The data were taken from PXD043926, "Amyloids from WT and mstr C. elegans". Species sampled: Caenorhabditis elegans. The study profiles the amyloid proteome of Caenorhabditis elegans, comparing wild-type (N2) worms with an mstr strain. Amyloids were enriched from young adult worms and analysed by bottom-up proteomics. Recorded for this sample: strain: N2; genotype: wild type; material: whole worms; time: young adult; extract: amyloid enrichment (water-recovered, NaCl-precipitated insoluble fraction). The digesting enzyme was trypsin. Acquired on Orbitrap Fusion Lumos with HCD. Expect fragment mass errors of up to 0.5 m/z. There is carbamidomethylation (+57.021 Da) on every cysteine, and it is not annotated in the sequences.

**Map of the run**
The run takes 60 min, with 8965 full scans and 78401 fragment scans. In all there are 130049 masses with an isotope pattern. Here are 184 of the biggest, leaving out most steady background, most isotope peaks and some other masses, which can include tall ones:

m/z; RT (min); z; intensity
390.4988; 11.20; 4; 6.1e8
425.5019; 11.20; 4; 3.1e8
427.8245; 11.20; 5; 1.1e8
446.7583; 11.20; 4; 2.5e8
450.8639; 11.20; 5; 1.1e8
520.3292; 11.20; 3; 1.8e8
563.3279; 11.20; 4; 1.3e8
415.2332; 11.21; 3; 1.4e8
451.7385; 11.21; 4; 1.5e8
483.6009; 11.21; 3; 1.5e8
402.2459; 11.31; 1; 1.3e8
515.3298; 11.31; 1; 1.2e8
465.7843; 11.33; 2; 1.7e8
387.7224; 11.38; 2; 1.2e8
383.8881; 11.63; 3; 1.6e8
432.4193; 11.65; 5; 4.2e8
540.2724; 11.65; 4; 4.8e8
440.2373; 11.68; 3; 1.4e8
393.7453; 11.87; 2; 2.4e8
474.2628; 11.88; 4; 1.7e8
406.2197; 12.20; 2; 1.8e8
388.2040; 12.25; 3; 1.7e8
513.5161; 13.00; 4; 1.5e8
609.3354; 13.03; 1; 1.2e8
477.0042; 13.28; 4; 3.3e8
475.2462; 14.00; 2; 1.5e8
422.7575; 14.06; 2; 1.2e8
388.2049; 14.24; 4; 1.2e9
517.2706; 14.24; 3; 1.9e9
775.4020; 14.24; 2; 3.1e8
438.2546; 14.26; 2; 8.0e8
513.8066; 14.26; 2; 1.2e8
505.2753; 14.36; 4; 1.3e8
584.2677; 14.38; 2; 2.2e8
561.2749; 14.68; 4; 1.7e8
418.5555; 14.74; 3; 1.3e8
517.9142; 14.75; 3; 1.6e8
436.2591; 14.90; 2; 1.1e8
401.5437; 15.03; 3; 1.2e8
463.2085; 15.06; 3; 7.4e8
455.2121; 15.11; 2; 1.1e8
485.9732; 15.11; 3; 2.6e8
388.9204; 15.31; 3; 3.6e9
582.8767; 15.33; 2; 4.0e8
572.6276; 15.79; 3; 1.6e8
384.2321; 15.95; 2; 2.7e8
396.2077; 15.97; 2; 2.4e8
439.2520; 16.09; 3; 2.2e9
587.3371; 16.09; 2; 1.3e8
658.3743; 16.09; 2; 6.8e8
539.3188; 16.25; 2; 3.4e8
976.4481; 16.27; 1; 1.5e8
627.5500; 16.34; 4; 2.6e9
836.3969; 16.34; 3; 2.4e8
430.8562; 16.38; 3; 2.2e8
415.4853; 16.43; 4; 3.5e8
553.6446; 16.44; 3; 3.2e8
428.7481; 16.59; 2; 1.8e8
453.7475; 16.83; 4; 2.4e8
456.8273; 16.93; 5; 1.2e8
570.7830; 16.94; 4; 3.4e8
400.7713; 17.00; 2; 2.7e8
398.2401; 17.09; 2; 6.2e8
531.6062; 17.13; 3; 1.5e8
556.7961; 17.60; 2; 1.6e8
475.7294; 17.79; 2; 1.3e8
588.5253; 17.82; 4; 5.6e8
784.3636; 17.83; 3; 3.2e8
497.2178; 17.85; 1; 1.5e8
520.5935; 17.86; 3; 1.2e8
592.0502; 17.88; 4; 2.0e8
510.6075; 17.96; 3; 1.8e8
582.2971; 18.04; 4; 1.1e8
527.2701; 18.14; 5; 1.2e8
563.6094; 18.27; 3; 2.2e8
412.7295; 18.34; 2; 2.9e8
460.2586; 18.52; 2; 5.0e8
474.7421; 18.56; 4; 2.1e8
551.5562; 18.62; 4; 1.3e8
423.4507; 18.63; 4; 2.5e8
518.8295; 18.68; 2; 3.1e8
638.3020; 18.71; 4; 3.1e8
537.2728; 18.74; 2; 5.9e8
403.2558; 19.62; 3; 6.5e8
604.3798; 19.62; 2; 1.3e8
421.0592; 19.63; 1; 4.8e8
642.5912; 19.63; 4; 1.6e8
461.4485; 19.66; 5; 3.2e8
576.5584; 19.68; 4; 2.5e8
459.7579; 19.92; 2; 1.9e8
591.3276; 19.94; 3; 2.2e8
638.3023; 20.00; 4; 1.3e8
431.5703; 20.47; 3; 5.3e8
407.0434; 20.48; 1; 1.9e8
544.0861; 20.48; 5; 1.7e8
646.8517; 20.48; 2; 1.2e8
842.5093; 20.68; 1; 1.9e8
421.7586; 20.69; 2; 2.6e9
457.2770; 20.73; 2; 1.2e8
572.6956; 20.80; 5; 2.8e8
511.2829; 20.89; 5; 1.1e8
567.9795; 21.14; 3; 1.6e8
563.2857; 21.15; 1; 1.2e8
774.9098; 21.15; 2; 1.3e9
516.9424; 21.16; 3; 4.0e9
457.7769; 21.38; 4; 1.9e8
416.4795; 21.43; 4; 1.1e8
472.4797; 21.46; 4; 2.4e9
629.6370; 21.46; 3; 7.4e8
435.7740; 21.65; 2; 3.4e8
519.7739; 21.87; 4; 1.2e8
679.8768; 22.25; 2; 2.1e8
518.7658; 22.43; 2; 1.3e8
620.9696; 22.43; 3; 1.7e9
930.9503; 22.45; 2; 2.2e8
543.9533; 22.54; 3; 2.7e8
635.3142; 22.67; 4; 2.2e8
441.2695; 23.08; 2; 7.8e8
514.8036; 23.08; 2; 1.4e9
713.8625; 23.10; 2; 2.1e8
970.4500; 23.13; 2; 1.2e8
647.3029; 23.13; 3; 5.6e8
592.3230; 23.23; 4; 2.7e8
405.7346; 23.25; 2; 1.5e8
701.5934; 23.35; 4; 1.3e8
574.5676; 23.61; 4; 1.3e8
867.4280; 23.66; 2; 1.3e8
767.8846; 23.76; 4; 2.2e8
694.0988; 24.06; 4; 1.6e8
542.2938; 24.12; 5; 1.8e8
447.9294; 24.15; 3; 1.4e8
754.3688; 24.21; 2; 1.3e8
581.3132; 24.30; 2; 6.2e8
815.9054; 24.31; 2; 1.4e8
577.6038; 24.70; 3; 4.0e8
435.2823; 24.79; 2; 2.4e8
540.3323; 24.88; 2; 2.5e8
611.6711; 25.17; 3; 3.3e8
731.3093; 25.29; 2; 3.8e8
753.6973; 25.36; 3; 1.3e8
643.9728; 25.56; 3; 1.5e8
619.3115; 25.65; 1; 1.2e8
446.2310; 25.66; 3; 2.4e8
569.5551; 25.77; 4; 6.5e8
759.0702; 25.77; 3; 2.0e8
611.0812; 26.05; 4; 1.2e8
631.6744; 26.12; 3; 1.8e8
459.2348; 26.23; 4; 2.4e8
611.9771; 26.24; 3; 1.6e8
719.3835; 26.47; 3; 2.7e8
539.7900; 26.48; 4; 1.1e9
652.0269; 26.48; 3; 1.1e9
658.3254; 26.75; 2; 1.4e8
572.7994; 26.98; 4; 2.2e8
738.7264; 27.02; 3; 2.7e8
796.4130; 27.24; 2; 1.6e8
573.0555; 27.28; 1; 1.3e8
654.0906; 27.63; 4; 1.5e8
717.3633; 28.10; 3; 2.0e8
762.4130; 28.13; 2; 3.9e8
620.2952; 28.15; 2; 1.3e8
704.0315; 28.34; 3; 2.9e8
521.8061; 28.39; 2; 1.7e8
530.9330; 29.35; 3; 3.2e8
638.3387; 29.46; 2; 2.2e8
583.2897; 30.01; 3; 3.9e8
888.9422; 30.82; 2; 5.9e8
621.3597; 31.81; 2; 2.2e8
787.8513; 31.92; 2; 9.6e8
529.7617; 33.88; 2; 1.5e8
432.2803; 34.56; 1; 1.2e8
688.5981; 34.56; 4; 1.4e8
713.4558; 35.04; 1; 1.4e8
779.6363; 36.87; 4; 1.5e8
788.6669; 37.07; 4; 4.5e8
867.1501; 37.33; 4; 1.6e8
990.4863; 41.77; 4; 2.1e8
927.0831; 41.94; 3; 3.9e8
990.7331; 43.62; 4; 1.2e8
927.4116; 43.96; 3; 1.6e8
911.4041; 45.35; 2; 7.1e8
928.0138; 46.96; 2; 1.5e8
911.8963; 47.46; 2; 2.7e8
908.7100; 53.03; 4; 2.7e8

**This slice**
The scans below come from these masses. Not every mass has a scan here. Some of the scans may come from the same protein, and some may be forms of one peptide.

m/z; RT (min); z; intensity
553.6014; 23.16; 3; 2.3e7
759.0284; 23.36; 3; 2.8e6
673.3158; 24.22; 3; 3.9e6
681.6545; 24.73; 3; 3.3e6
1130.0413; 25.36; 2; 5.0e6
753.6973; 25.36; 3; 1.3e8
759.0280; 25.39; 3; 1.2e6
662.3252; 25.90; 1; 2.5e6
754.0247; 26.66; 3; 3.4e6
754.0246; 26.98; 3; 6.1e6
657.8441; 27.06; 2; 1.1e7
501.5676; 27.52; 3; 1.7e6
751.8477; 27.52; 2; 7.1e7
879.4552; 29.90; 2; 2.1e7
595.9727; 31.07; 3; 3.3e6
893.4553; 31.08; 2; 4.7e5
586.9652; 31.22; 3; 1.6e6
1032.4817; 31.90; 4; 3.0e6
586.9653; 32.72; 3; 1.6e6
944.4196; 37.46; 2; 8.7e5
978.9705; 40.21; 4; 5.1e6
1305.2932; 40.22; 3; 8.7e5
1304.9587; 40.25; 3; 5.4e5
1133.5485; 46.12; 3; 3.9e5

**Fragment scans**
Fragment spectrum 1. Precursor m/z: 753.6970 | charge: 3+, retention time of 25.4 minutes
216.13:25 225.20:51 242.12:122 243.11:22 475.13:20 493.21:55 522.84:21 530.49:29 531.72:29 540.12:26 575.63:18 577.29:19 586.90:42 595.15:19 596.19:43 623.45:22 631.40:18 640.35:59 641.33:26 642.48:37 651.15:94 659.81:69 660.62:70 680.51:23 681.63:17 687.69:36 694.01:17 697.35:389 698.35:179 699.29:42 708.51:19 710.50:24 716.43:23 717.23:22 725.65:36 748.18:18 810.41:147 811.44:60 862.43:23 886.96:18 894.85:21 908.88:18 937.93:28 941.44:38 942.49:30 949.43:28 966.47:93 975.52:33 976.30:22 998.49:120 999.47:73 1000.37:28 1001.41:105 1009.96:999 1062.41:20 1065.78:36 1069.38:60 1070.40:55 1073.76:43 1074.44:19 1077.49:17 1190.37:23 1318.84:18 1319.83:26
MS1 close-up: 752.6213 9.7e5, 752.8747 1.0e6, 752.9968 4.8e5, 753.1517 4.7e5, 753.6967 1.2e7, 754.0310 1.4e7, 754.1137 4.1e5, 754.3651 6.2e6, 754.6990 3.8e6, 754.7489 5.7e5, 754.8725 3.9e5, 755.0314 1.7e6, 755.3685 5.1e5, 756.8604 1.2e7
Candidate: LQSGTNRFASQAGMIGFGTCR [secure]
Peak identities:
493.21  y4
640.35  y5 +F
697.35  y6 +G
810.41  y7 +I
941.44  y8 +M
998.49  y9 +G
1069.38  y10 +A
1009.96  y19++
1073.76  y20++ +Q
242.12  b2 +LQ
975.52  b9
531.72  b10++ +S
659.81  b13++ +QAG
225.20  b2-NH3
522.84  b10-H2O++
586.90  b11-H2O++
651.15  b13-H2O++ or b13-NH3++
641.33  y5 isotope
698.35  y6 isotope
811.44  y7 isotope
999.47  y9 isotope

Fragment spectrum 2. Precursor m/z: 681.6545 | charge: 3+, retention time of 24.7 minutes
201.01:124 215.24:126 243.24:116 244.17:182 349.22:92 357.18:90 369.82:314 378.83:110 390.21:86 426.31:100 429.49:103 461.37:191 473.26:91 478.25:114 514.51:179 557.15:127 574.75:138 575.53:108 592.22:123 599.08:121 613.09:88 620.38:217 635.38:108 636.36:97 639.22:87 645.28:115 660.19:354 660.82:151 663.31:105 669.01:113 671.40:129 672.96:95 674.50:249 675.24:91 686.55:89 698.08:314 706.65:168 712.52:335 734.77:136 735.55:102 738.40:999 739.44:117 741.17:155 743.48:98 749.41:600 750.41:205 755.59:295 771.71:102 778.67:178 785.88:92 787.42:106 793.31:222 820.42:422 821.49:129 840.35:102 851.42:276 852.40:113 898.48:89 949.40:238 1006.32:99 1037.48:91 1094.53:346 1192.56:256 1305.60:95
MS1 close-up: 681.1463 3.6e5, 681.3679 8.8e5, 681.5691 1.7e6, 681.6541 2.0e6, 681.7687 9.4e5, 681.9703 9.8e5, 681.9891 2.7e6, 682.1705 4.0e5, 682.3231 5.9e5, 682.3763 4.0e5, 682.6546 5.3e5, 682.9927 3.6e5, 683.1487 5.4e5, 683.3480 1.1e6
Candidate: RNTTFEAEGGELPYEAMK [secure]
Peak identities:
349.22  y3 +AMK
478.25  y4 +E
738.40  y6 +PY
369.82  y6++
851.42  y7 +L
426.31  y7++
1037.48  y9 +GE
1094.53  y10 +G
712.52  y13++ +EAE
785.88  y14++ +F
473.26  b4
620.38  b5 +F
749.41  b6 +E
820.42  b7 +A
1192.56  b11
1305.60  b12 +L
243.24  a2
949.40  b8 or b17++
739.44  y6 isotope
750.41  b6 isotope
821.49  b7 isotope
852.40  y7 isotope

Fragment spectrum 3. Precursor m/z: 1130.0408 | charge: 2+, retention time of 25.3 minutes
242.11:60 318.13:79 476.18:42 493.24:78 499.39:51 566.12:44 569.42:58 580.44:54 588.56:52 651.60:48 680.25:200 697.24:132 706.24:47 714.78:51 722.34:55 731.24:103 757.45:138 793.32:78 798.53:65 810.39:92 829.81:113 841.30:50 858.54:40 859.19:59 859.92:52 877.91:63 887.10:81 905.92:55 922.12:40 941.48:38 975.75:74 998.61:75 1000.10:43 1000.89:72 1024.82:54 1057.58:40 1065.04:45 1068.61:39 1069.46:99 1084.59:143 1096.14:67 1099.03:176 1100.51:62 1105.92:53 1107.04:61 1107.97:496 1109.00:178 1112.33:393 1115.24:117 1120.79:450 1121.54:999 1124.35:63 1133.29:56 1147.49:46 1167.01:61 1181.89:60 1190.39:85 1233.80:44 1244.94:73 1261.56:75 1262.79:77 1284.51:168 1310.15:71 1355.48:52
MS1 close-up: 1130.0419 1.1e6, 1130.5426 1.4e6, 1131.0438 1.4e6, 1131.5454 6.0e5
The same neutral mass as scan 1, at another charge and at about the same time. Recurring here: that scan's b2, y4, y6, y7, y8, y9 and y10.
Candidate: LQSGTNRFASQAGMIGFGTCR [secure]
Peak identities:
493.24  y4
697.24  y6 +GF
810.39  y7 +I
941.48  y8 +M
998.61  y9 +G
1069.46  y10 +A
1284.51  y12 +SQ
1355.48  y13 +A
829.81  y15++ +RF
887.10  y16++ +N
242.11  b2 +LQ
757.45  b7
1190.39  b11
1261.56  b12 +A
318.13  y2-NH3
476.18  y4-NH3
680.25  y6-NH3
793.32  y7-NH3
1120.79  precursor-H2O++

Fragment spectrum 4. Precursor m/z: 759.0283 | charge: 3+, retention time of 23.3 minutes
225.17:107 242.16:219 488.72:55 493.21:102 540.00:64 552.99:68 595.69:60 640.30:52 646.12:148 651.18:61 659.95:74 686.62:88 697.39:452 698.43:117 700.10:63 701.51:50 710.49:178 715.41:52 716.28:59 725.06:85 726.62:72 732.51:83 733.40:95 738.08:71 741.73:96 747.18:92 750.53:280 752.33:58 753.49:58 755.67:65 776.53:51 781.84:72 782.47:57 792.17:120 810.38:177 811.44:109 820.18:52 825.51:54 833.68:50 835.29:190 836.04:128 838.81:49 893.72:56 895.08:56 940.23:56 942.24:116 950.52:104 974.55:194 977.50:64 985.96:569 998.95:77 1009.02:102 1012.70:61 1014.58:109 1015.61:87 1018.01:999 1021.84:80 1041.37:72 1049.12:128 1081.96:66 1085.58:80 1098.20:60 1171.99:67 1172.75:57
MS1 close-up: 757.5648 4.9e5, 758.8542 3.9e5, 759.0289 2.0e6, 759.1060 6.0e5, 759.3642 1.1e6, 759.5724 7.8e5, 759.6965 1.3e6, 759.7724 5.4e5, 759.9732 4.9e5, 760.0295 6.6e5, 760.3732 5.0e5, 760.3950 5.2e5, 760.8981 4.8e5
Against scan 1, this peptide measures about 15.99 Da heavier. The peaks in common include scan 1's b2, b13++, y4, y5, y6 and y7. Shifted by that mass: that scan's y9 to 1014.58, y10 to 1085.58.
Candidate: LQSGTNRFASQAGM(+15.99)IGFGTCR [secure]
Peak identities:
493.21  y4
640.30  y5 +F
697.39  y6 +G
810.38  y7 +I
1014.58  y9 +GM(+15.99)
1085.58  y10 +A
686.62  y13++ +ASQ
895.08  y16++ +NRF
242.16  b2 +LQ
659.95  b13++
733.40  b14++ +M(+15.99)
225.17  b2-NH3
698.43  y6 isotope
811.44  y7 isotope
1015.61  y9 isotope

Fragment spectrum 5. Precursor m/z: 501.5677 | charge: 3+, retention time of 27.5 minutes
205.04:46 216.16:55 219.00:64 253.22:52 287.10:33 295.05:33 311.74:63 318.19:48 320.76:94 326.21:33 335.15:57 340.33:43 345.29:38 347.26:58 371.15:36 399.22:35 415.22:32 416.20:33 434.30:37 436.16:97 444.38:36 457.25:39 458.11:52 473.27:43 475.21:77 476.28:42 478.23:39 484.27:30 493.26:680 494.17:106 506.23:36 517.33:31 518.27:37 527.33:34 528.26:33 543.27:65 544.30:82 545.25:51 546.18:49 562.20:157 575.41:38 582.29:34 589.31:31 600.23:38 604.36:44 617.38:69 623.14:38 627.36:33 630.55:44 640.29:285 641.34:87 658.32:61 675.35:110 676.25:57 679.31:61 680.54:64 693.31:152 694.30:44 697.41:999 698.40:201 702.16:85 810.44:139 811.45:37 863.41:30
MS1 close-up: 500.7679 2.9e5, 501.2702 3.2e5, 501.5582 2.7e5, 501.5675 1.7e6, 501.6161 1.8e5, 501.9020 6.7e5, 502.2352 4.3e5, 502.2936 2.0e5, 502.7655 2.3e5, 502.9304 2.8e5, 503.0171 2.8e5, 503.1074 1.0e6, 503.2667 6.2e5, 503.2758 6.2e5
Relative to scan 3, the neutral mass is about 756.39 Da lighter. Shared peaks include scan 3's y4, y6 and y7. Shifted by that mass: scan 3's b11 to 434.30 (b4 here).
Candidate: FASQAGMIGFGTCR [secure]
Peak identities:
335.15  y2 +CR
436.16  y3 +T
493.26  y4 +G
640.29  y5 +F
320.76  y5++
697.41  y6 +G
810.44  y7 +I
434.30  b4
562.20  b6 +AG
693.31  b7 +M
863.41  b9 +IG
475.21  y4-H2O
679.31  y6-H2O
416.20  b4-H2O
544.30  b6-H2O
675.35  b7-H2O
494.17  y4 isotope
641.34  y5 isotope
694.30  b7 isotope
698.40  y6 isotope
811.45  y7 isotope

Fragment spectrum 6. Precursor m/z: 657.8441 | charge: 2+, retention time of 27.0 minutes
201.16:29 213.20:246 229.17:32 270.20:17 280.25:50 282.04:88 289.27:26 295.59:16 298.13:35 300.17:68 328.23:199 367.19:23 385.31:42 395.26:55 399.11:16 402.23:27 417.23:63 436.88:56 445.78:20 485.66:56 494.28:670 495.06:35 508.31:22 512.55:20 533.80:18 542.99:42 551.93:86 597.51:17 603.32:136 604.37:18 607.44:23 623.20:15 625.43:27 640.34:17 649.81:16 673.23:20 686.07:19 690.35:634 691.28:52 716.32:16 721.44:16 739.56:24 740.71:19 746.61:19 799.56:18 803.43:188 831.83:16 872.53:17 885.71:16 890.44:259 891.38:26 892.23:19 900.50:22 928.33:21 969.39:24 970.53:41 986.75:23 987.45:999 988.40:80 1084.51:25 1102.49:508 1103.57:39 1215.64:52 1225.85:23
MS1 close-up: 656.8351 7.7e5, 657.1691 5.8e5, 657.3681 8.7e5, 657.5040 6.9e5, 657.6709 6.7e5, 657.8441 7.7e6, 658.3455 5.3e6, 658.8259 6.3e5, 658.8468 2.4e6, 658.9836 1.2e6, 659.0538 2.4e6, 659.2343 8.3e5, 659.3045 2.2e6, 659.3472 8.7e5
Candidate: VLDPSISWQNR [secure]
Peak identities:
289.27  y2 +NR
417.23  y3 +Q
603.32  y4 +W
690.35  y5 +S
803.43  y6 +I
402.23  y6++
890.44  y7 +S
987.45  y8 +P
1102.49  y9 +D
551.93  y9++
1215.64  y10 +L
213.20  b2 +VL
328.23  b3 +D
625.43  b6 +PSI
970.53  y8-NH3
1084.51  y9-H2O
607.44  b6-H2O
300.17  a3
494.28  y8++ or b5-H2O
604.37  y4 isotope
691.28  y5 isotope
891.38  y7 isotope
988.40  y8 isotope
1103.57  y9 isotope

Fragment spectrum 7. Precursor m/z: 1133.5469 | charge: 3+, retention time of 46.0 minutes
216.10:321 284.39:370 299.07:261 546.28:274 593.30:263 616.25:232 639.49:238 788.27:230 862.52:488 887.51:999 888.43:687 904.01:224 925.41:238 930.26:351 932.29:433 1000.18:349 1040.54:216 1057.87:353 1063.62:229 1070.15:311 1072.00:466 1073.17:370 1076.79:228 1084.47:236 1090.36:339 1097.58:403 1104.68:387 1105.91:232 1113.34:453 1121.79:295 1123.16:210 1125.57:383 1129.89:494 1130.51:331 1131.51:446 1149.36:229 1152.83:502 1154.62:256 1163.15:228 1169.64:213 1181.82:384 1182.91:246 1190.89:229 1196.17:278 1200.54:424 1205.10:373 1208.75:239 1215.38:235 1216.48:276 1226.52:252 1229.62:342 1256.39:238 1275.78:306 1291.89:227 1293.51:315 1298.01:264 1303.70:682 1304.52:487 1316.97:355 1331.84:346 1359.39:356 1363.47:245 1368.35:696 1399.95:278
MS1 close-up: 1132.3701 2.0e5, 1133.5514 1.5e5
Candidate: NTTFEAEGGELPYEAMKVSETIIPSQAGWNK picked at isotope +1 [uncertain] or NTTFEAEGGELPYEAMKVSETIIPSQAGWN(+0.98)K [outside chance]
Peak identities, taking the likeliest candidate:
887.51  y8
1000.18  y9 +I
1113.34  y10 +I
930.26  y17++
1076.79  y19++ +YE
1125.57  y20++ +P
1181.82  y21++ +L
788.27  y21+++
216.10  b2 +NT
593.30  b5 +TFE
1149.36  b11
1256.39  b23++
299.07  b3-H2O
1190.89  b22-NH3++ or b22-H2O++
888.43  y8 isotope

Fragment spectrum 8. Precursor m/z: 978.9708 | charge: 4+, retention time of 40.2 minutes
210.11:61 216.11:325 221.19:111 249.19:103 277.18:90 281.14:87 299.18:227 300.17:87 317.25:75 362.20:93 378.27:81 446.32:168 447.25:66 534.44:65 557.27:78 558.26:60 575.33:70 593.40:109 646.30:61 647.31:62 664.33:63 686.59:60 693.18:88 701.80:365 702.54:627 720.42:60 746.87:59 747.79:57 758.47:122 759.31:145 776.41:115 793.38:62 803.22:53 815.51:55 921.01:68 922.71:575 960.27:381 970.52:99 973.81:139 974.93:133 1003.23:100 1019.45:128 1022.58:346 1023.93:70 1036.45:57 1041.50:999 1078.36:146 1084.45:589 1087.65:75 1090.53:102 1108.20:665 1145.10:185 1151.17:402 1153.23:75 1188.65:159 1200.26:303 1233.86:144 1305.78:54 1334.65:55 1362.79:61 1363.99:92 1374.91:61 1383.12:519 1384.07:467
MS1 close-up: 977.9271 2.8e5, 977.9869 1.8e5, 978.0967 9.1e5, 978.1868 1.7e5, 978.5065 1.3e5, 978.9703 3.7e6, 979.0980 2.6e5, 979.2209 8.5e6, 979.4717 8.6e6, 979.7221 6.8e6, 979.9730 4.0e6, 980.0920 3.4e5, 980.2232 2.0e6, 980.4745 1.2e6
Candidate: NTTFEAEGGELPYEAMKVSETIIPSQAGWNKGDSQK [secure]
Peak identities:
362.20  y3 +SQK
534.44  y5 +GD
776.41  y7 +NK
1090.53  y10 +AGW
1305.78  y12 +SQ
701.80  y13++ +P
973.81  y18++
1383.12  y25++
960.27  y26+++ +L
1003.23  y27+++ +E
216.11  b2 +NT
317.25  b3 +T
593.40  b5 +FE
664.33  b6 +A
793.38  b7 +E
1036.45  b10 +GGE
759.31  y7-NH3
299.18  b3-H2O
446.32  b4-H2O
646.30  b6-H2O
647.31  b6-NH3
758.47  y14++ or y7-H2O
1019.45  y9 or b10-NH3

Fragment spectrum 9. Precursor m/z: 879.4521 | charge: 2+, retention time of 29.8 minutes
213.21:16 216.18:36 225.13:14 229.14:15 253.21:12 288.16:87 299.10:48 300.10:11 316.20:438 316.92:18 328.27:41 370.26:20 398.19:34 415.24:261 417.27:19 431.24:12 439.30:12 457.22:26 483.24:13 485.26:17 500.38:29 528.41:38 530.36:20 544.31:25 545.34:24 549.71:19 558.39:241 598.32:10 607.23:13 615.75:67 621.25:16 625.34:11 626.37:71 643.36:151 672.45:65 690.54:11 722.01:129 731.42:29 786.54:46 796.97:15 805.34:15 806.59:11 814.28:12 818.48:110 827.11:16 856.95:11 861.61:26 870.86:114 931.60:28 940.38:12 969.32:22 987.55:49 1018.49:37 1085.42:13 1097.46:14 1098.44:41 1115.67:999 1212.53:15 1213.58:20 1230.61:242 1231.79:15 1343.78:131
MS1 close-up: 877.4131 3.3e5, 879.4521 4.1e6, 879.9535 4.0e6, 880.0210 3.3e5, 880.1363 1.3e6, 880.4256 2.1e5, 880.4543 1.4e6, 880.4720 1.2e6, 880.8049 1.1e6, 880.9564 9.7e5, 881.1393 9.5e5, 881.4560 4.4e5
Candidate: WEVLDPSISWQNRK [secure]
Peak identities:
417.27  y3 +NRK
545.34  y4 +Q
731.42  y5 +W
818.48  y6 +S
931.60  y7 +I
1018.49  y8 +S
1115.67  y9 +P
558.39  y9++
1230.61  y10 +D
615.75  y10++
1343.78  y11 +L
672.45  y11++
722.01  y12++ +V
786.54  y13++ +E
316.20  b2 +WE
415.24  b3 +V
643.36  b5 +LD
398.19  b3-NH3
626.37  b5-NH3
288.16  a2
500.38  a4
1231.79  y10 isotope

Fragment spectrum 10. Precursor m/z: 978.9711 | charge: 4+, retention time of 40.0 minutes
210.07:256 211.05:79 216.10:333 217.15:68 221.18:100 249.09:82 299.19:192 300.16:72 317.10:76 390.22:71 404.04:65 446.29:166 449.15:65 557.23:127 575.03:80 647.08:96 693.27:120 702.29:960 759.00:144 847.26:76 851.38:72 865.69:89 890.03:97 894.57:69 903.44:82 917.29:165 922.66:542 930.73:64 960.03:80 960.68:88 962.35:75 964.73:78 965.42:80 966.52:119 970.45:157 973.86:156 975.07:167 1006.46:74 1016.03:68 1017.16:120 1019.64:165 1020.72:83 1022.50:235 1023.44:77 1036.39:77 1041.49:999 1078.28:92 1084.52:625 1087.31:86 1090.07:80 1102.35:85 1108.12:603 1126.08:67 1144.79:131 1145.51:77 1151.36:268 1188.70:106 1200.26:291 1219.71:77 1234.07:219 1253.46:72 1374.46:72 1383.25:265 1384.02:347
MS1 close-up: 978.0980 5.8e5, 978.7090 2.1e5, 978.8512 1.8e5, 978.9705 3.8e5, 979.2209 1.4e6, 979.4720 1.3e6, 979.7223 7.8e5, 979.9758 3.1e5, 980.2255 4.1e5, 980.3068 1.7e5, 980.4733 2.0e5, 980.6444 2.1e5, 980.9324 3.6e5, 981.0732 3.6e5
The same precursor as scan 8 and at about the same time. The peaks in common include scan 8's b2, b3, b10, y13++, y18++ and y26+++.
Candidate: NTTFEAEGGELPYEAMKVSETIIPSQAGWNKGDSQK [probable]
Peak identities:
962.35  y8
1019.64  y9 +G
702.29  y13++
865.69  y16++ +TII
973.86  y18++ +SE
1087.31  y20++ +KV
890.03  y24+++
960.03  y26+++ +LP
216.10  b2 +NT
317.10  b3 +T
1036.39  b10
299.19  b3-H2O
446.29  b4-H2O
1020.72  y9 isotope

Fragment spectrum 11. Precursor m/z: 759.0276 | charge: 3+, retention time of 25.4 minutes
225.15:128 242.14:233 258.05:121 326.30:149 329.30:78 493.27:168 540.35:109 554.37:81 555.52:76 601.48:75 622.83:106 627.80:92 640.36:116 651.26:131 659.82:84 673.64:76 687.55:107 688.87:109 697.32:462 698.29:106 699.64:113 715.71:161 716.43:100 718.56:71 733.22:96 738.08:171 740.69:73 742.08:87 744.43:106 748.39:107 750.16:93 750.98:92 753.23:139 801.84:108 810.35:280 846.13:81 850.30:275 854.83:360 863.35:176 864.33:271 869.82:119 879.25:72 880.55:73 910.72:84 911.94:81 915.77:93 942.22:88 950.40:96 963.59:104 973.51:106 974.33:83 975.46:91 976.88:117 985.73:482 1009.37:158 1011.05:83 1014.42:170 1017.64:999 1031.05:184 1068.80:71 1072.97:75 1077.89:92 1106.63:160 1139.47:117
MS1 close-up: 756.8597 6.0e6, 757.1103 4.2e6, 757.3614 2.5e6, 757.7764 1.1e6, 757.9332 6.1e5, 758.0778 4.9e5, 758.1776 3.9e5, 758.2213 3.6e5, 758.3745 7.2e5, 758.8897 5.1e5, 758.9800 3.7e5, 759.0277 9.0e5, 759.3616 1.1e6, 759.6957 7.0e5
Same precursor as scan 4, but 2 min later. Recurring here: that scan's b2, b13++, y4, y5, y6, y7 and y9.
Candidate: LQSGTNRFASQAGM(+15.99)IGFGTCR [secure]
Peak identities:
493.27  y4
640.36  y5 +F
697.32  y6 +G
810.35  y7 +I
1014.42  y9 +GM(+15.99)
1017.64  y19++
242.14  b2 +LQ
329.30  b3 +S
601.48  b6 +GTN
975.46  b9 +RFA
659.82  b13++
225.15  b2-NH3
753.23  precursor-H2O+++
698.29  y6 isotope

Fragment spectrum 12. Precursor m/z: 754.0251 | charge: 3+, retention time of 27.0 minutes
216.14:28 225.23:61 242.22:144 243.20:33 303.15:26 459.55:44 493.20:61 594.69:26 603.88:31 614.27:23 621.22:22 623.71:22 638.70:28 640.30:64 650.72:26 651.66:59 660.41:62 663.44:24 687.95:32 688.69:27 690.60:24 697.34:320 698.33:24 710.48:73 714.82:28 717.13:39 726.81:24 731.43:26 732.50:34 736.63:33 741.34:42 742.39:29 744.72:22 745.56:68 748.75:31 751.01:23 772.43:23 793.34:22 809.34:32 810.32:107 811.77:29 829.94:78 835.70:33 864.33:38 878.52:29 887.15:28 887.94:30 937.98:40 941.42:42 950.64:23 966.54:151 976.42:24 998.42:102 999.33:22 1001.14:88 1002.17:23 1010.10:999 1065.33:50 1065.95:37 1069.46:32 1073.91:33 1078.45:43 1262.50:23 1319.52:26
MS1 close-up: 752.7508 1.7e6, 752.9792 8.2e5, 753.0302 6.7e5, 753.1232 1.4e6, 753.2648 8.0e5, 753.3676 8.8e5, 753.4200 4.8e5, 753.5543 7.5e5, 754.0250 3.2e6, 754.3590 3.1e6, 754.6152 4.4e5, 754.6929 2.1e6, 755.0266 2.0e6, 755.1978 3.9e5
Against scan 1, the neutral mass is about 0.98 Da heavier. Shared peaks include that scan's y5, y6, y7, y8, y9, y10, y19++ and y20++.
Candidate: LQSGTN(+0.98)RFASQAGMIGFGTCR [probable]
Peak identities:
493.20  y4
640.30  y5 +F
697.34  y6 +G
810.32  y7 +I
941.42  y8 +M
998.42  y9 +G
1069.46  y10 +A
829.94  y15++
937.98  y17++ +TN(+0.98)
966.54  y18++ +G
1010.10  y19++ +S
1073.91  y20++ +Q
242.22  b2 +LQ
976.42  b9
1262.50  b12 +SQA
660.41  b13++ +G
793.34  y7-NH3
1001.14  y19-H2O++
741.34  b7-NH3
698.33  y6 isotope
999.33  y9 isotope

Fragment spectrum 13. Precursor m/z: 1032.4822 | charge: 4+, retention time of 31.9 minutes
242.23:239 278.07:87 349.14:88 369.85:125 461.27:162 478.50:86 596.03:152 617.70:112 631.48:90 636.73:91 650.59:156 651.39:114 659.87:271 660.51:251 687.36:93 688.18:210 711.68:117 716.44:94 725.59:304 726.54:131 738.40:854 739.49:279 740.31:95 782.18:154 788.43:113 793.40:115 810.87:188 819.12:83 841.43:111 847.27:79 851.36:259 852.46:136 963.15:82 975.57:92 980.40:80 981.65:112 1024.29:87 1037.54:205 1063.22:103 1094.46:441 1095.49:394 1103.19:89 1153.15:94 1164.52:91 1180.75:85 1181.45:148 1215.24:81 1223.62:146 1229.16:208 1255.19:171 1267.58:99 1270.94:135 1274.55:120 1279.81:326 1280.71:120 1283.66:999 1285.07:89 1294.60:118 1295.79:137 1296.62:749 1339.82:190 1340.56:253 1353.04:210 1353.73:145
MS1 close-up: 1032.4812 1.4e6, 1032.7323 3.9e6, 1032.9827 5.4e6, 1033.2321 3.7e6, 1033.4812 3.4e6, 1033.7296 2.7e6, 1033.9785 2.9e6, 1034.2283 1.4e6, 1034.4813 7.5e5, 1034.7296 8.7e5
Compared with scan 1, this peptide measures about 1867.83 Da heavier. The peaks in common include that scan's b2, b9 and b13++.
Candidate: LQSGTNRFASQAGMIGFGTCRNTTFEAEGGELPYEAMK [secure]
Peak identities:
278.07  y2 +MK
349.14  y3 +A
738.40  y6 +PYE
369.85  y6++
851.36  y7 +L
980.40  y8 +E
1037.54  y9 +G
1094.46  y10 +G
1223.62  y11 +E
1294.60  y12 +A
1339.82  y24++
242.23  b2 +LQ
975.57  b9
596.03  b11++ +SQ
631.48  b12++ +A
659.87  b13++ +G
725.59  b14++ +M
963.15  b19++
461.27  y4-NH3
847.27  b24-H2O+++
739.49  y6 isotope
852.46  y7 isotope

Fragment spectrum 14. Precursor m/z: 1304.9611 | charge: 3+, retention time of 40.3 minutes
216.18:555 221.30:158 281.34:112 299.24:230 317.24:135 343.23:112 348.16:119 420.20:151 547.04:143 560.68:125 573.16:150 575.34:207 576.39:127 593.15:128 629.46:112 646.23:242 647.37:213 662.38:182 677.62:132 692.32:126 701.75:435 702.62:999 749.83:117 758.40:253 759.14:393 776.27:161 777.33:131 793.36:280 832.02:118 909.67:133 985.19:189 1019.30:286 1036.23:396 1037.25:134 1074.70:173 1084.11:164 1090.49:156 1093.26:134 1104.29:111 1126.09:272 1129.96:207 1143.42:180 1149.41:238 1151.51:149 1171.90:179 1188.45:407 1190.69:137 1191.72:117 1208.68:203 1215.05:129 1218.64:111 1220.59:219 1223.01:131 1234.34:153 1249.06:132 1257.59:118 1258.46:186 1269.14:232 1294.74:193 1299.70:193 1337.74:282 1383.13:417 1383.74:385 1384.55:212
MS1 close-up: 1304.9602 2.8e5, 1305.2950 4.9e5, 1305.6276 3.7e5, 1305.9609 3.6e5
The same neutral mass as scan 10, in a different charge state and at about the same time. Recurring here: scan 10's b2, b3 and b10.
Candidate: NTTFEAEGGELPYEAMKVSETIIPSQAGWNKGDSQK [probable]
Peak identities:
662.38  y6
776.27  y7 +N
1090.49  y10 +AGW
1218.64  y11 +Q
701.75  y13++ +PS
1188.45  y22++
1383.13  y25++ +PYE
216.18  b2 +NT
317.24  b3 +T
593.15  b5 +FE
793.36  b7 +AE
1036.23  b10 +GGE
1149.41  b11 +L
646.23  b6-H2O
1190.69  b22-H2O++
758.40  y14++ or y7-H2O
1019.30  y9 or b10-NH3
1143.42  b21++ or y21-H2O++
1037.25  b10 isotope

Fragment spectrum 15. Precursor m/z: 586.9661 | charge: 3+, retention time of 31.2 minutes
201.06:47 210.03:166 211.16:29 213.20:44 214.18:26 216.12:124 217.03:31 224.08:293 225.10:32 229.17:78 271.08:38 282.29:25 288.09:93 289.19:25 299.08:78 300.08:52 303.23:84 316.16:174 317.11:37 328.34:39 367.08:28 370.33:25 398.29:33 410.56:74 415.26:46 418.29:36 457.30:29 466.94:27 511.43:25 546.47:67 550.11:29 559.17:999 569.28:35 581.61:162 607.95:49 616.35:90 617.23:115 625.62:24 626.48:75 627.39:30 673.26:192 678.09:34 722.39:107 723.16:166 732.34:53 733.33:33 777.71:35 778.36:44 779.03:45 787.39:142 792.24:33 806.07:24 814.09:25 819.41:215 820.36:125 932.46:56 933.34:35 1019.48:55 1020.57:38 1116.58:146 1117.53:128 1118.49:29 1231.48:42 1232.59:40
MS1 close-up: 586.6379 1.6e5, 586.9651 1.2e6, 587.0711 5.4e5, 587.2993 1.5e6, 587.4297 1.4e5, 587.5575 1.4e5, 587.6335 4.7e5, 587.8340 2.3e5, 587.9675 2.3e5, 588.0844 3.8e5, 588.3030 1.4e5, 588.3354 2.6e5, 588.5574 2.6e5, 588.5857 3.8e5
Candidate: WEVLDPSISWQN(+0.98)RK [secure]
Peak identities:
303.23  y2 +RK
418.29  y3 +N(+0.98)
732.34  y5 +WQ
819.41  y6 +S
932.46  y7 +I
466.94  y7++
1019.48  y8 +S
1116.58  y9 +P
559.17  y9++
616.35  y10++ +D
673.26  y11++ +L
787.39  y13++ +EV
316.16  b2 +WE
415.26  b3 +V
288.09  a2
722.39  y12++ or b6-H2O
733.33  y5 isotope
820.36  y6 isotope
933.34  y7 isotope
1020.57  y8 isotope
1117.53  y9 isotope

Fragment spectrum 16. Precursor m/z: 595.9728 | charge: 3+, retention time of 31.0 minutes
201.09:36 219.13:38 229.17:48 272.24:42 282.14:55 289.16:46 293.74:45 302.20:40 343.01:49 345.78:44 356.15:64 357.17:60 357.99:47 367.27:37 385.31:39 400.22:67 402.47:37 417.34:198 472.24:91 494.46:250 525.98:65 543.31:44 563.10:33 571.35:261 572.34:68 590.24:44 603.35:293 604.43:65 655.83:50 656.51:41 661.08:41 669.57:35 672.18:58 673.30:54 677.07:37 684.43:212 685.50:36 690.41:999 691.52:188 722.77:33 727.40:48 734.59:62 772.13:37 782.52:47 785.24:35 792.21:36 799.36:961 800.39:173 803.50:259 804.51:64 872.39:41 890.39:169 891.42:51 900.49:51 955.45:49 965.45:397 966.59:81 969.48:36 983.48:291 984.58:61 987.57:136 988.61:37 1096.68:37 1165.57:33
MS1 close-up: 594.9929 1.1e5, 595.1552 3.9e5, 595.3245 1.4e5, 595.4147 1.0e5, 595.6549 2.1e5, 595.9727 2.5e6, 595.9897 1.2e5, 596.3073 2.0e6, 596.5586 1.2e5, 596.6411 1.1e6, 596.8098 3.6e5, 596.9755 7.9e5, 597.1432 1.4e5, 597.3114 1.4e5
Relative to scan 6, this peptide measures about 471.22 Da heavier. Shared peaks include that scan's y2, y3, y4, y5, y6, y7 and y8. Moved by the same mass: that scan's b2 to 684.43 (b5 here), b3 to 799.36 (b6 here), b6 to 1096.68 (b9 here).
Candidate: RWEVLDPSISWQNR [secure]
Peak identities:
289.16  y2 +NR
417.34  y3 +Q
603.35  y4 +W
302.20  y4++
690.41  y5 +S
803.50  y6 +I
890.39  y7 +S
987.57  y8 +P
494.46  y8++
472.24  b3 +RWE
571.35  b4 +V
684.43  b5 +L
799.36  b6 +D
983.48  b8 +PS
1096.68  b9 +I
782.52  b6-NH3
965.45  b8-H2O
572.34  b4 isotope
604.43  y4 isotope
691.52  y5 isotope
800.39  b6 isotope
804.51  y6 isotope
891.42  y7 isotope
966.59  b8-H2O isotope
984.58  b8 isotope
988.61  y8 isotope

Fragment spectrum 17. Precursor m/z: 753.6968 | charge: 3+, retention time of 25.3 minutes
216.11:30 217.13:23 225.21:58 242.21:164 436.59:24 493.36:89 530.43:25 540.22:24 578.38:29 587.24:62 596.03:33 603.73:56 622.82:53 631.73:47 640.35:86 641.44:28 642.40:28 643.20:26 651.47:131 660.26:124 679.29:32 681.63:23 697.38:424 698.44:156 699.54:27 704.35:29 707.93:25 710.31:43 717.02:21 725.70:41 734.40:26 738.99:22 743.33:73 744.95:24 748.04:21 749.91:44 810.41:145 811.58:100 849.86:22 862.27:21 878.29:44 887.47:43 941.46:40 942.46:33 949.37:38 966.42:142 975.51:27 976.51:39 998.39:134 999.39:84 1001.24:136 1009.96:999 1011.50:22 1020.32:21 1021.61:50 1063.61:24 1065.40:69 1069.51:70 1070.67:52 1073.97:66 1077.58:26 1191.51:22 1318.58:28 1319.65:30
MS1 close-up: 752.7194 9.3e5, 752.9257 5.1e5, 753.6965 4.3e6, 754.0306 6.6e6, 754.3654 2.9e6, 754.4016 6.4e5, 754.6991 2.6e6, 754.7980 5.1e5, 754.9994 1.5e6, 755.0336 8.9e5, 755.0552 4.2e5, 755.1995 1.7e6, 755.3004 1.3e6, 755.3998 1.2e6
Same precursor as scan 1 and at about the same time. The peaks in common include scan 1's y4, y5, y6, y7, y8, y9, y10 and y19++.
Candidate: LQSGTNRFASQAGMIGFGTCR [secure]
Peak identities:
493.36  y4
640.35  y5 +F
697.38  y6 +G
810.41  y7 +I
941.46  y8 +M
998.39  y9 +G
1069.51  y10 +A
966.42  y18++
1009.96  y19++ +S
242.21  b2 +LQ
975.51  b9
596.03  b11++ +SQ
660.26  b13++ +AG
1001.24  y19-NH3++
225.21  b2-NH3
641.44  y5 isotope
698.44  y6 isotope
999.39  y9 isotope
1070.67  y10 isotope

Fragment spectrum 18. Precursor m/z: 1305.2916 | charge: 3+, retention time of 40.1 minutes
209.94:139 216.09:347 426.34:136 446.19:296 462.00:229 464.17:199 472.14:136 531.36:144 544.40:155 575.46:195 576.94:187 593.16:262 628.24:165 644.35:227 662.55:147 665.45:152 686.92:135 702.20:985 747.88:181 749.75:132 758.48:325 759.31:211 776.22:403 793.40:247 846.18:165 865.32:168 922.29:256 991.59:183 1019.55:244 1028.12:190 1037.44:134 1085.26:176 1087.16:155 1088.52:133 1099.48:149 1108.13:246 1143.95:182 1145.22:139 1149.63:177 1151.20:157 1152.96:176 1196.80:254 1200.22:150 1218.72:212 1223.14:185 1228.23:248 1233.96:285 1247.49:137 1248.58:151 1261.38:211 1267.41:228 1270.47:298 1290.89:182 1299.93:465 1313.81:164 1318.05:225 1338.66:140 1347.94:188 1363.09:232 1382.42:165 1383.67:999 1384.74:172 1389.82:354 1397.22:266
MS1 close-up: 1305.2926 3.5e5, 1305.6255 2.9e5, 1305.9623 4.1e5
Candidate: NTTFEAEGGELPYEAMKVSETIIPSQAGWNKGDSQK picked at isotope +1 [probable]
Peak identities:
662.55  y6
776.22  y7 +N
1019.55  y9 +GW
1218.72  y11 +QA
702.20  y13++ +PS
1087.16  y20++
1152.96  y21++ +M
922.29  y25+++
216.09  b2 +NT
464.17  b4 +TF
593.16  b5 +E
793.40  b7 +AE
1149.63  b11
1028.12  b19++
446.19  b4-H2O
758.48  y14++ or y7-H2O

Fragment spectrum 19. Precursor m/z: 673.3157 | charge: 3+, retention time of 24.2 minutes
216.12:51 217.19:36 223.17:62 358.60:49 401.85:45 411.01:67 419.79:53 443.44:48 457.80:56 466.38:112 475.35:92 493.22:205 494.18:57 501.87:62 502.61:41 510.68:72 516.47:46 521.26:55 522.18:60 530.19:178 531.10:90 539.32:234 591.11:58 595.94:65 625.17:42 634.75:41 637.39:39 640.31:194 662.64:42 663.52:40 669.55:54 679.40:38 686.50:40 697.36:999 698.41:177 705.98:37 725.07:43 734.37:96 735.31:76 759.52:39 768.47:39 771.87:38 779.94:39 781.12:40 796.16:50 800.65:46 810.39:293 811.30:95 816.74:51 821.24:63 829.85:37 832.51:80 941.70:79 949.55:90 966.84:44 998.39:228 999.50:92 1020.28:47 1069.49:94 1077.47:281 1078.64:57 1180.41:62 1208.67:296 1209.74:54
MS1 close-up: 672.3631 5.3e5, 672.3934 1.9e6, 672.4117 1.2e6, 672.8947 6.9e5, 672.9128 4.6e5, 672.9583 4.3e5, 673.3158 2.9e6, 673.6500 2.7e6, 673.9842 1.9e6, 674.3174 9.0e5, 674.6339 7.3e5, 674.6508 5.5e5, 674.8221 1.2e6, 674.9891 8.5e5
Relative to scan 3, this peptide measures about 241.14 Da lighter. The peaks in common include that scan's y4, y6, y7, y9, y10 and y15++. Shifted by that mass: scan 3's b11 to 949.55 (b9 here).
Candidate: SGTNRFASQAGMIGFGTCR [secure]
Peak identities:
493.22  y4
640.31  y5 +F
697.36  y6 +G
810.39  y7 +I
998.39  y9 +GM
1069.49  y10 +A
829.85  y15++
734.37  b7
949.55  b9 +SQ
475.35  b9++
510.68  b10++ +A
1077.47  b11 +G
539.32  b11++
1208.67  b12 +M
679.40  y6-H2O
466.38  b9-H2O++
530.19  b11-H2O++
494.18  y4 isotope
698.41  y6 isotope
811.30  y7 isotope
999.50  y9 isotope
1078.64  b11 isotope
1209.74  b12 isotope

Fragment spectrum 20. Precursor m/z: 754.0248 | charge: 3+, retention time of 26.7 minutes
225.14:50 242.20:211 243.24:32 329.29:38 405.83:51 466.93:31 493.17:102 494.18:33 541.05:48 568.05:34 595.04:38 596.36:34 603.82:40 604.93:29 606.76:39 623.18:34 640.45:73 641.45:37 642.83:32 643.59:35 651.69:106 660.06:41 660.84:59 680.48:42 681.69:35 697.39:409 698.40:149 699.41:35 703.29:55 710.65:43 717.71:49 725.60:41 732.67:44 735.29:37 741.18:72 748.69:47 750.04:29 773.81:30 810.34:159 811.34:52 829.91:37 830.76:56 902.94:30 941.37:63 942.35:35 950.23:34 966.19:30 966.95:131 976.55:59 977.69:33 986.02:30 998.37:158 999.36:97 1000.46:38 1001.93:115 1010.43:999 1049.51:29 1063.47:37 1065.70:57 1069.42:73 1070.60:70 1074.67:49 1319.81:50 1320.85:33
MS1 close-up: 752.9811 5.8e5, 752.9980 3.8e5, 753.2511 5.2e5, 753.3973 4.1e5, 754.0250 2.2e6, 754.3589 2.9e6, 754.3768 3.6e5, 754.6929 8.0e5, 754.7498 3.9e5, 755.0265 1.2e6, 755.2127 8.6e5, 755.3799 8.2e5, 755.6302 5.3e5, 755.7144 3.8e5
Same precursor as scan 12 and at about the same time. Recurring here: scan 12's y5, y6, y7, y8, y9, y10, y15++ and y19++.
Candidate: LQSGTN(+0.98)RFASQAGMIGFGTCR [probable]
Peak identities:
493.17  y4
640.45  y5 +F
697.39  y6 +G
810.34  y7 +I
941.37  y8 +M
998.37  y9 +G
1069.42  y10 +A
642.83  y12++ +SQ
829.91  y15++ +RFA
1010.43  y19++
242.20  b2 +LQ
329.29  b3 +S
976.55  b9
1063.47  b10 +S
596.36  b11++ +Q
1319.81  b13 +AG
1001.93  y19-NH3++
225.14  b2-NH3
651.69  b13-H2O++ or b13-NH3++
494.18  y4 isotope
641.45  y5 isotope
698.40  y6 isotope
811.34  y7 isotope
942.35  y8 isotope
977.69  b9 isotope
999.36  y9 isotope
1320.85  b13 isotope

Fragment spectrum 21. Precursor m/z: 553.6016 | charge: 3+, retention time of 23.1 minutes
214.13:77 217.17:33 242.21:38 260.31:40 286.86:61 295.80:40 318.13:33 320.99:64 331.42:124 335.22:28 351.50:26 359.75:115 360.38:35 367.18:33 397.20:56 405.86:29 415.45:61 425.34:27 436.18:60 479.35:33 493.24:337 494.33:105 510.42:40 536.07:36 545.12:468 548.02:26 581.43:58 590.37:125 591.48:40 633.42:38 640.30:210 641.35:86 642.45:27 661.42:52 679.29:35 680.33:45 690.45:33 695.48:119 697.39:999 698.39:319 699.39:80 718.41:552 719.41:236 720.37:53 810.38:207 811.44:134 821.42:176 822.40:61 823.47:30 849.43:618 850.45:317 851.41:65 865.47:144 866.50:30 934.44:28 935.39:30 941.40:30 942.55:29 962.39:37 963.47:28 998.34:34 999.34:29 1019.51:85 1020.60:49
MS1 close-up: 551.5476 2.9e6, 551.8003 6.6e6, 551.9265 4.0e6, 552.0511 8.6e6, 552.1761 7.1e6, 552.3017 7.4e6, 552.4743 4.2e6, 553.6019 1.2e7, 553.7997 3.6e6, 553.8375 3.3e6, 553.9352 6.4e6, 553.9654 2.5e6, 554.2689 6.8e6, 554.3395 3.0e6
Against scan 5, the neutral mass is about 156.10 Da heavier. Shared peaks include scan 5's y2, y3, y4, y5, y6 and y7. Shifted by that mass: that scan's b4 to 590.37 (b5 here), b6 to 718.41 (b7 here), b7 to 849.43 (b8 here), b9 to 1019.51 (b10 here).
Candidate: RFASQAGMIGFGTCR [secure]
Peak identities:
335.22  y2 +CR
436.18  y3 +T
493.24  y4 +G
640.30  y5 +F
697.39  y6 +G
810.38  y7 +I
405.86  y7++
941.40  y8 +M
590.37  b5
661.42  b6 +A
331.42  b6++
718.41  b7 +G
359.75  b7++
849.43  b8 +M
425.34  b8++
1019.51  b10 +IG
510.42  b10++
318.13  y2-NH3
679.29  y6-H2O
680.33  y6-NH3
821.42  a8
494.33  y4 isotope
591.48  b5 isotope
641.35  y5 isotope
698.39  y6 isotope
719.41  b7 isotope
811.44  y7 isotope
850.45  b8 isotope
1020.60  b10 isotope

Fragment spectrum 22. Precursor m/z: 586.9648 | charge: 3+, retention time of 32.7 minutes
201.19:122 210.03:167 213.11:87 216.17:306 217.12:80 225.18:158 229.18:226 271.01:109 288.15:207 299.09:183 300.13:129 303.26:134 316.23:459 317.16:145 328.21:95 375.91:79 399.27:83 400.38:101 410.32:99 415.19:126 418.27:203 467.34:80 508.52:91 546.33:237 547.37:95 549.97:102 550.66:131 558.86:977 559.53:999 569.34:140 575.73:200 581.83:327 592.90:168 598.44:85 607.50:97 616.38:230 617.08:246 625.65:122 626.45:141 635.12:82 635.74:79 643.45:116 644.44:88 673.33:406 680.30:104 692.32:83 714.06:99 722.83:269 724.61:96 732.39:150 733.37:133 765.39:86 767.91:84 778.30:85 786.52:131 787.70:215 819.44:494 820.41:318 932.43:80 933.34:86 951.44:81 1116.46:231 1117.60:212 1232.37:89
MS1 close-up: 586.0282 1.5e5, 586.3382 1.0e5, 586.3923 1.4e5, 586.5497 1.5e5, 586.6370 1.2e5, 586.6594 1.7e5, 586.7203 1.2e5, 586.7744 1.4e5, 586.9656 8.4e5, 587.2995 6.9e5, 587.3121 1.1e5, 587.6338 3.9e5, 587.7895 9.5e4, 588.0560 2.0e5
Same precursor as scan 15. The peaks in common include scan 15's y3, y5, y6, y7, y9, y9++, y10++ and y11++.
Candidate: WEVLDPSISWQN(+0.98)RK [probable]
Peak identities:
303.26  y2 +RK
418.27  y3 +N(+0.98)
546.33  y4 +Q
732.39  y5 +W
819.44  y6 +S
410.32  y6++
932.43  y7 +I
1116.46  y9 +PS
558.86  y9++
616.38  y10++ +D
673.33  y11++ +L
316.23  b2 +WE
415.19  b3 +V
643.45  b5 +LD
549.97  y9-H2O++
598.44  b10-H2O++
288.15  a2
607.50  b10++ or y10-H2O++
547.37  y4 isotope
820.41  y6 isotope

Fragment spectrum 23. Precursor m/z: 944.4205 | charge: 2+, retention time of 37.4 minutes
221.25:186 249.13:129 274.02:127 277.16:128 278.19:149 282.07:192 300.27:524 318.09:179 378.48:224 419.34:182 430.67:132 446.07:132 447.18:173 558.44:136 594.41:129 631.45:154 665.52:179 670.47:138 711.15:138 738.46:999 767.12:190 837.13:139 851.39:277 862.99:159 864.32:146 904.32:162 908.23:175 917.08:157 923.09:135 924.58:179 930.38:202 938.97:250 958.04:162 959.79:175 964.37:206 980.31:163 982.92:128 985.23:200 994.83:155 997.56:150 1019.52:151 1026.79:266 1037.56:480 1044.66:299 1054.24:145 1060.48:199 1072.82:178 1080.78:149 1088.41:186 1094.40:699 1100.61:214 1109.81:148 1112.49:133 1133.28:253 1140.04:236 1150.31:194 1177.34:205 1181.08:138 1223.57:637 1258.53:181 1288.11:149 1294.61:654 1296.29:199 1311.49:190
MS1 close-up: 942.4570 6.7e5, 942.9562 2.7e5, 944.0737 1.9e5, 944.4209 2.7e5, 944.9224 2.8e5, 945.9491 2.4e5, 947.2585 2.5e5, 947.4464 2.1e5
Against scan 2, this peptide measures about 155.12 Da lighter. The peaks in common include scan 2's y6, y9 and y10. Shifted by that mass: that scan's b4 to 318.09 (b3 here), b6 to 594.41 (b5 here), b7 to 665.52 (b6 here), b12 to 1150.31 (b11 here).
Candidate: N(+0.98)TTFEAEGGELPYEAMK [secure]
Peak identities:
278.19  y2 +MK
738.46  y6
980.31  y8 +EL
1037.56  y9 +G
1094.40  y10 +G
1223.57  y11 +E
1294.61  y12 +A
318.09  b3 +N(+0.98)TT
594.41  b5 +FE
665.52  b6 +A
908.23  b9 +EGG
1150.31  b11 +EL
300.27  b3-H2O
447.18  b4-H2O
851.39  y7 or b8
1019.52  y9-H2O or b10-H2O

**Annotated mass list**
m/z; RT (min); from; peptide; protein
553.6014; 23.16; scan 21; RFASQAGMIGFGTCR; unc-87
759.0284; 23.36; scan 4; LQSGTNRFASQAGM(+15.99)IGFGTCR; unc-87
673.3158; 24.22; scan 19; SGTNRFASQAGMIGFGTCR; unc-87
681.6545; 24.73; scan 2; RNTTFEAEGGELPYEAMK; unc-87
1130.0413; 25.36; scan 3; LQSGTNRFASQAGMIGFGTCR; unc-87
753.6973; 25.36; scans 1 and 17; LQSGTNRFASQAGMIGFGTCR; unc-87
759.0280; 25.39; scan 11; LQSGTNRFASQAGM(+15.99)IGFGTCR; unc-87
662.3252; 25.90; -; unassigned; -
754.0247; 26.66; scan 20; LQSGTN(+0.98)RFASQAGMIGFGTCR; unc-87
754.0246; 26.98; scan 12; LQSGTN(+0.98)RFASQAGMIGFGTCR; unc-87
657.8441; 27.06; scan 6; VLDPSISWQNR; unc-87
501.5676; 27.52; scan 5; FASQAGMIGFGTCR; unc-87
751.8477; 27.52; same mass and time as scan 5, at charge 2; FASQAGMIGFGTCR; unc-87
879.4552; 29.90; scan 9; WEVLDPSISWQNRK; unc-87
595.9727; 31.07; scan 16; RWEVLDPSISWQNR; unc-87
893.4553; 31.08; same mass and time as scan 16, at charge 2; RWEVLDPSISWQNR; unc-87
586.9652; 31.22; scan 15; WEVLDPSISWQN(+0.98)RK; unc-87
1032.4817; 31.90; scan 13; LQSGTNRFASQAGMIGFGTCRNTTFEAEGGELPYEAMK; unc-87
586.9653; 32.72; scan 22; WEVLDPSISWQN(+0.98)RK; unc-87
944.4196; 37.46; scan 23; N(+0.98)TTFEAEGGELPYEAMK; unc-87
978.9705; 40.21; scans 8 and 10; NTTFEAEGGELPYEAMKVSETIIPSQAGWNKGDSQK; unc-87
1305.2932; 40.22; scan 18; NTTFEAEGGELPYEAMKVSETIIPSQAGWNKGDSQK picked at isotope +1; unc-87
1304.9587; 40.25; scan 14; NTTFEAEGGELPYEAMKVSETIIPSQAGWNKGDSQK; unc-87
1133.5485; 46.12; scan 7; NTTFEAEGGELPYEAMKVSETIIPSQAGWNK picked at isotope +1 (uncertain); unc-87, if the peptide is right

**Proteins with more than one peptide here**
- Scans 1, 2, 3, 4, 5, 6, 8, 9, 10, 11, 12, 13, 14, 15, 16, 17, 18, 19, 20, 21, 22 and 23: 11 peptides of Protein unc-87 (unc-87, P37806). These scans cover residues 453-467 and 474-530 of its 565 residues. Scan 7 may belong here too.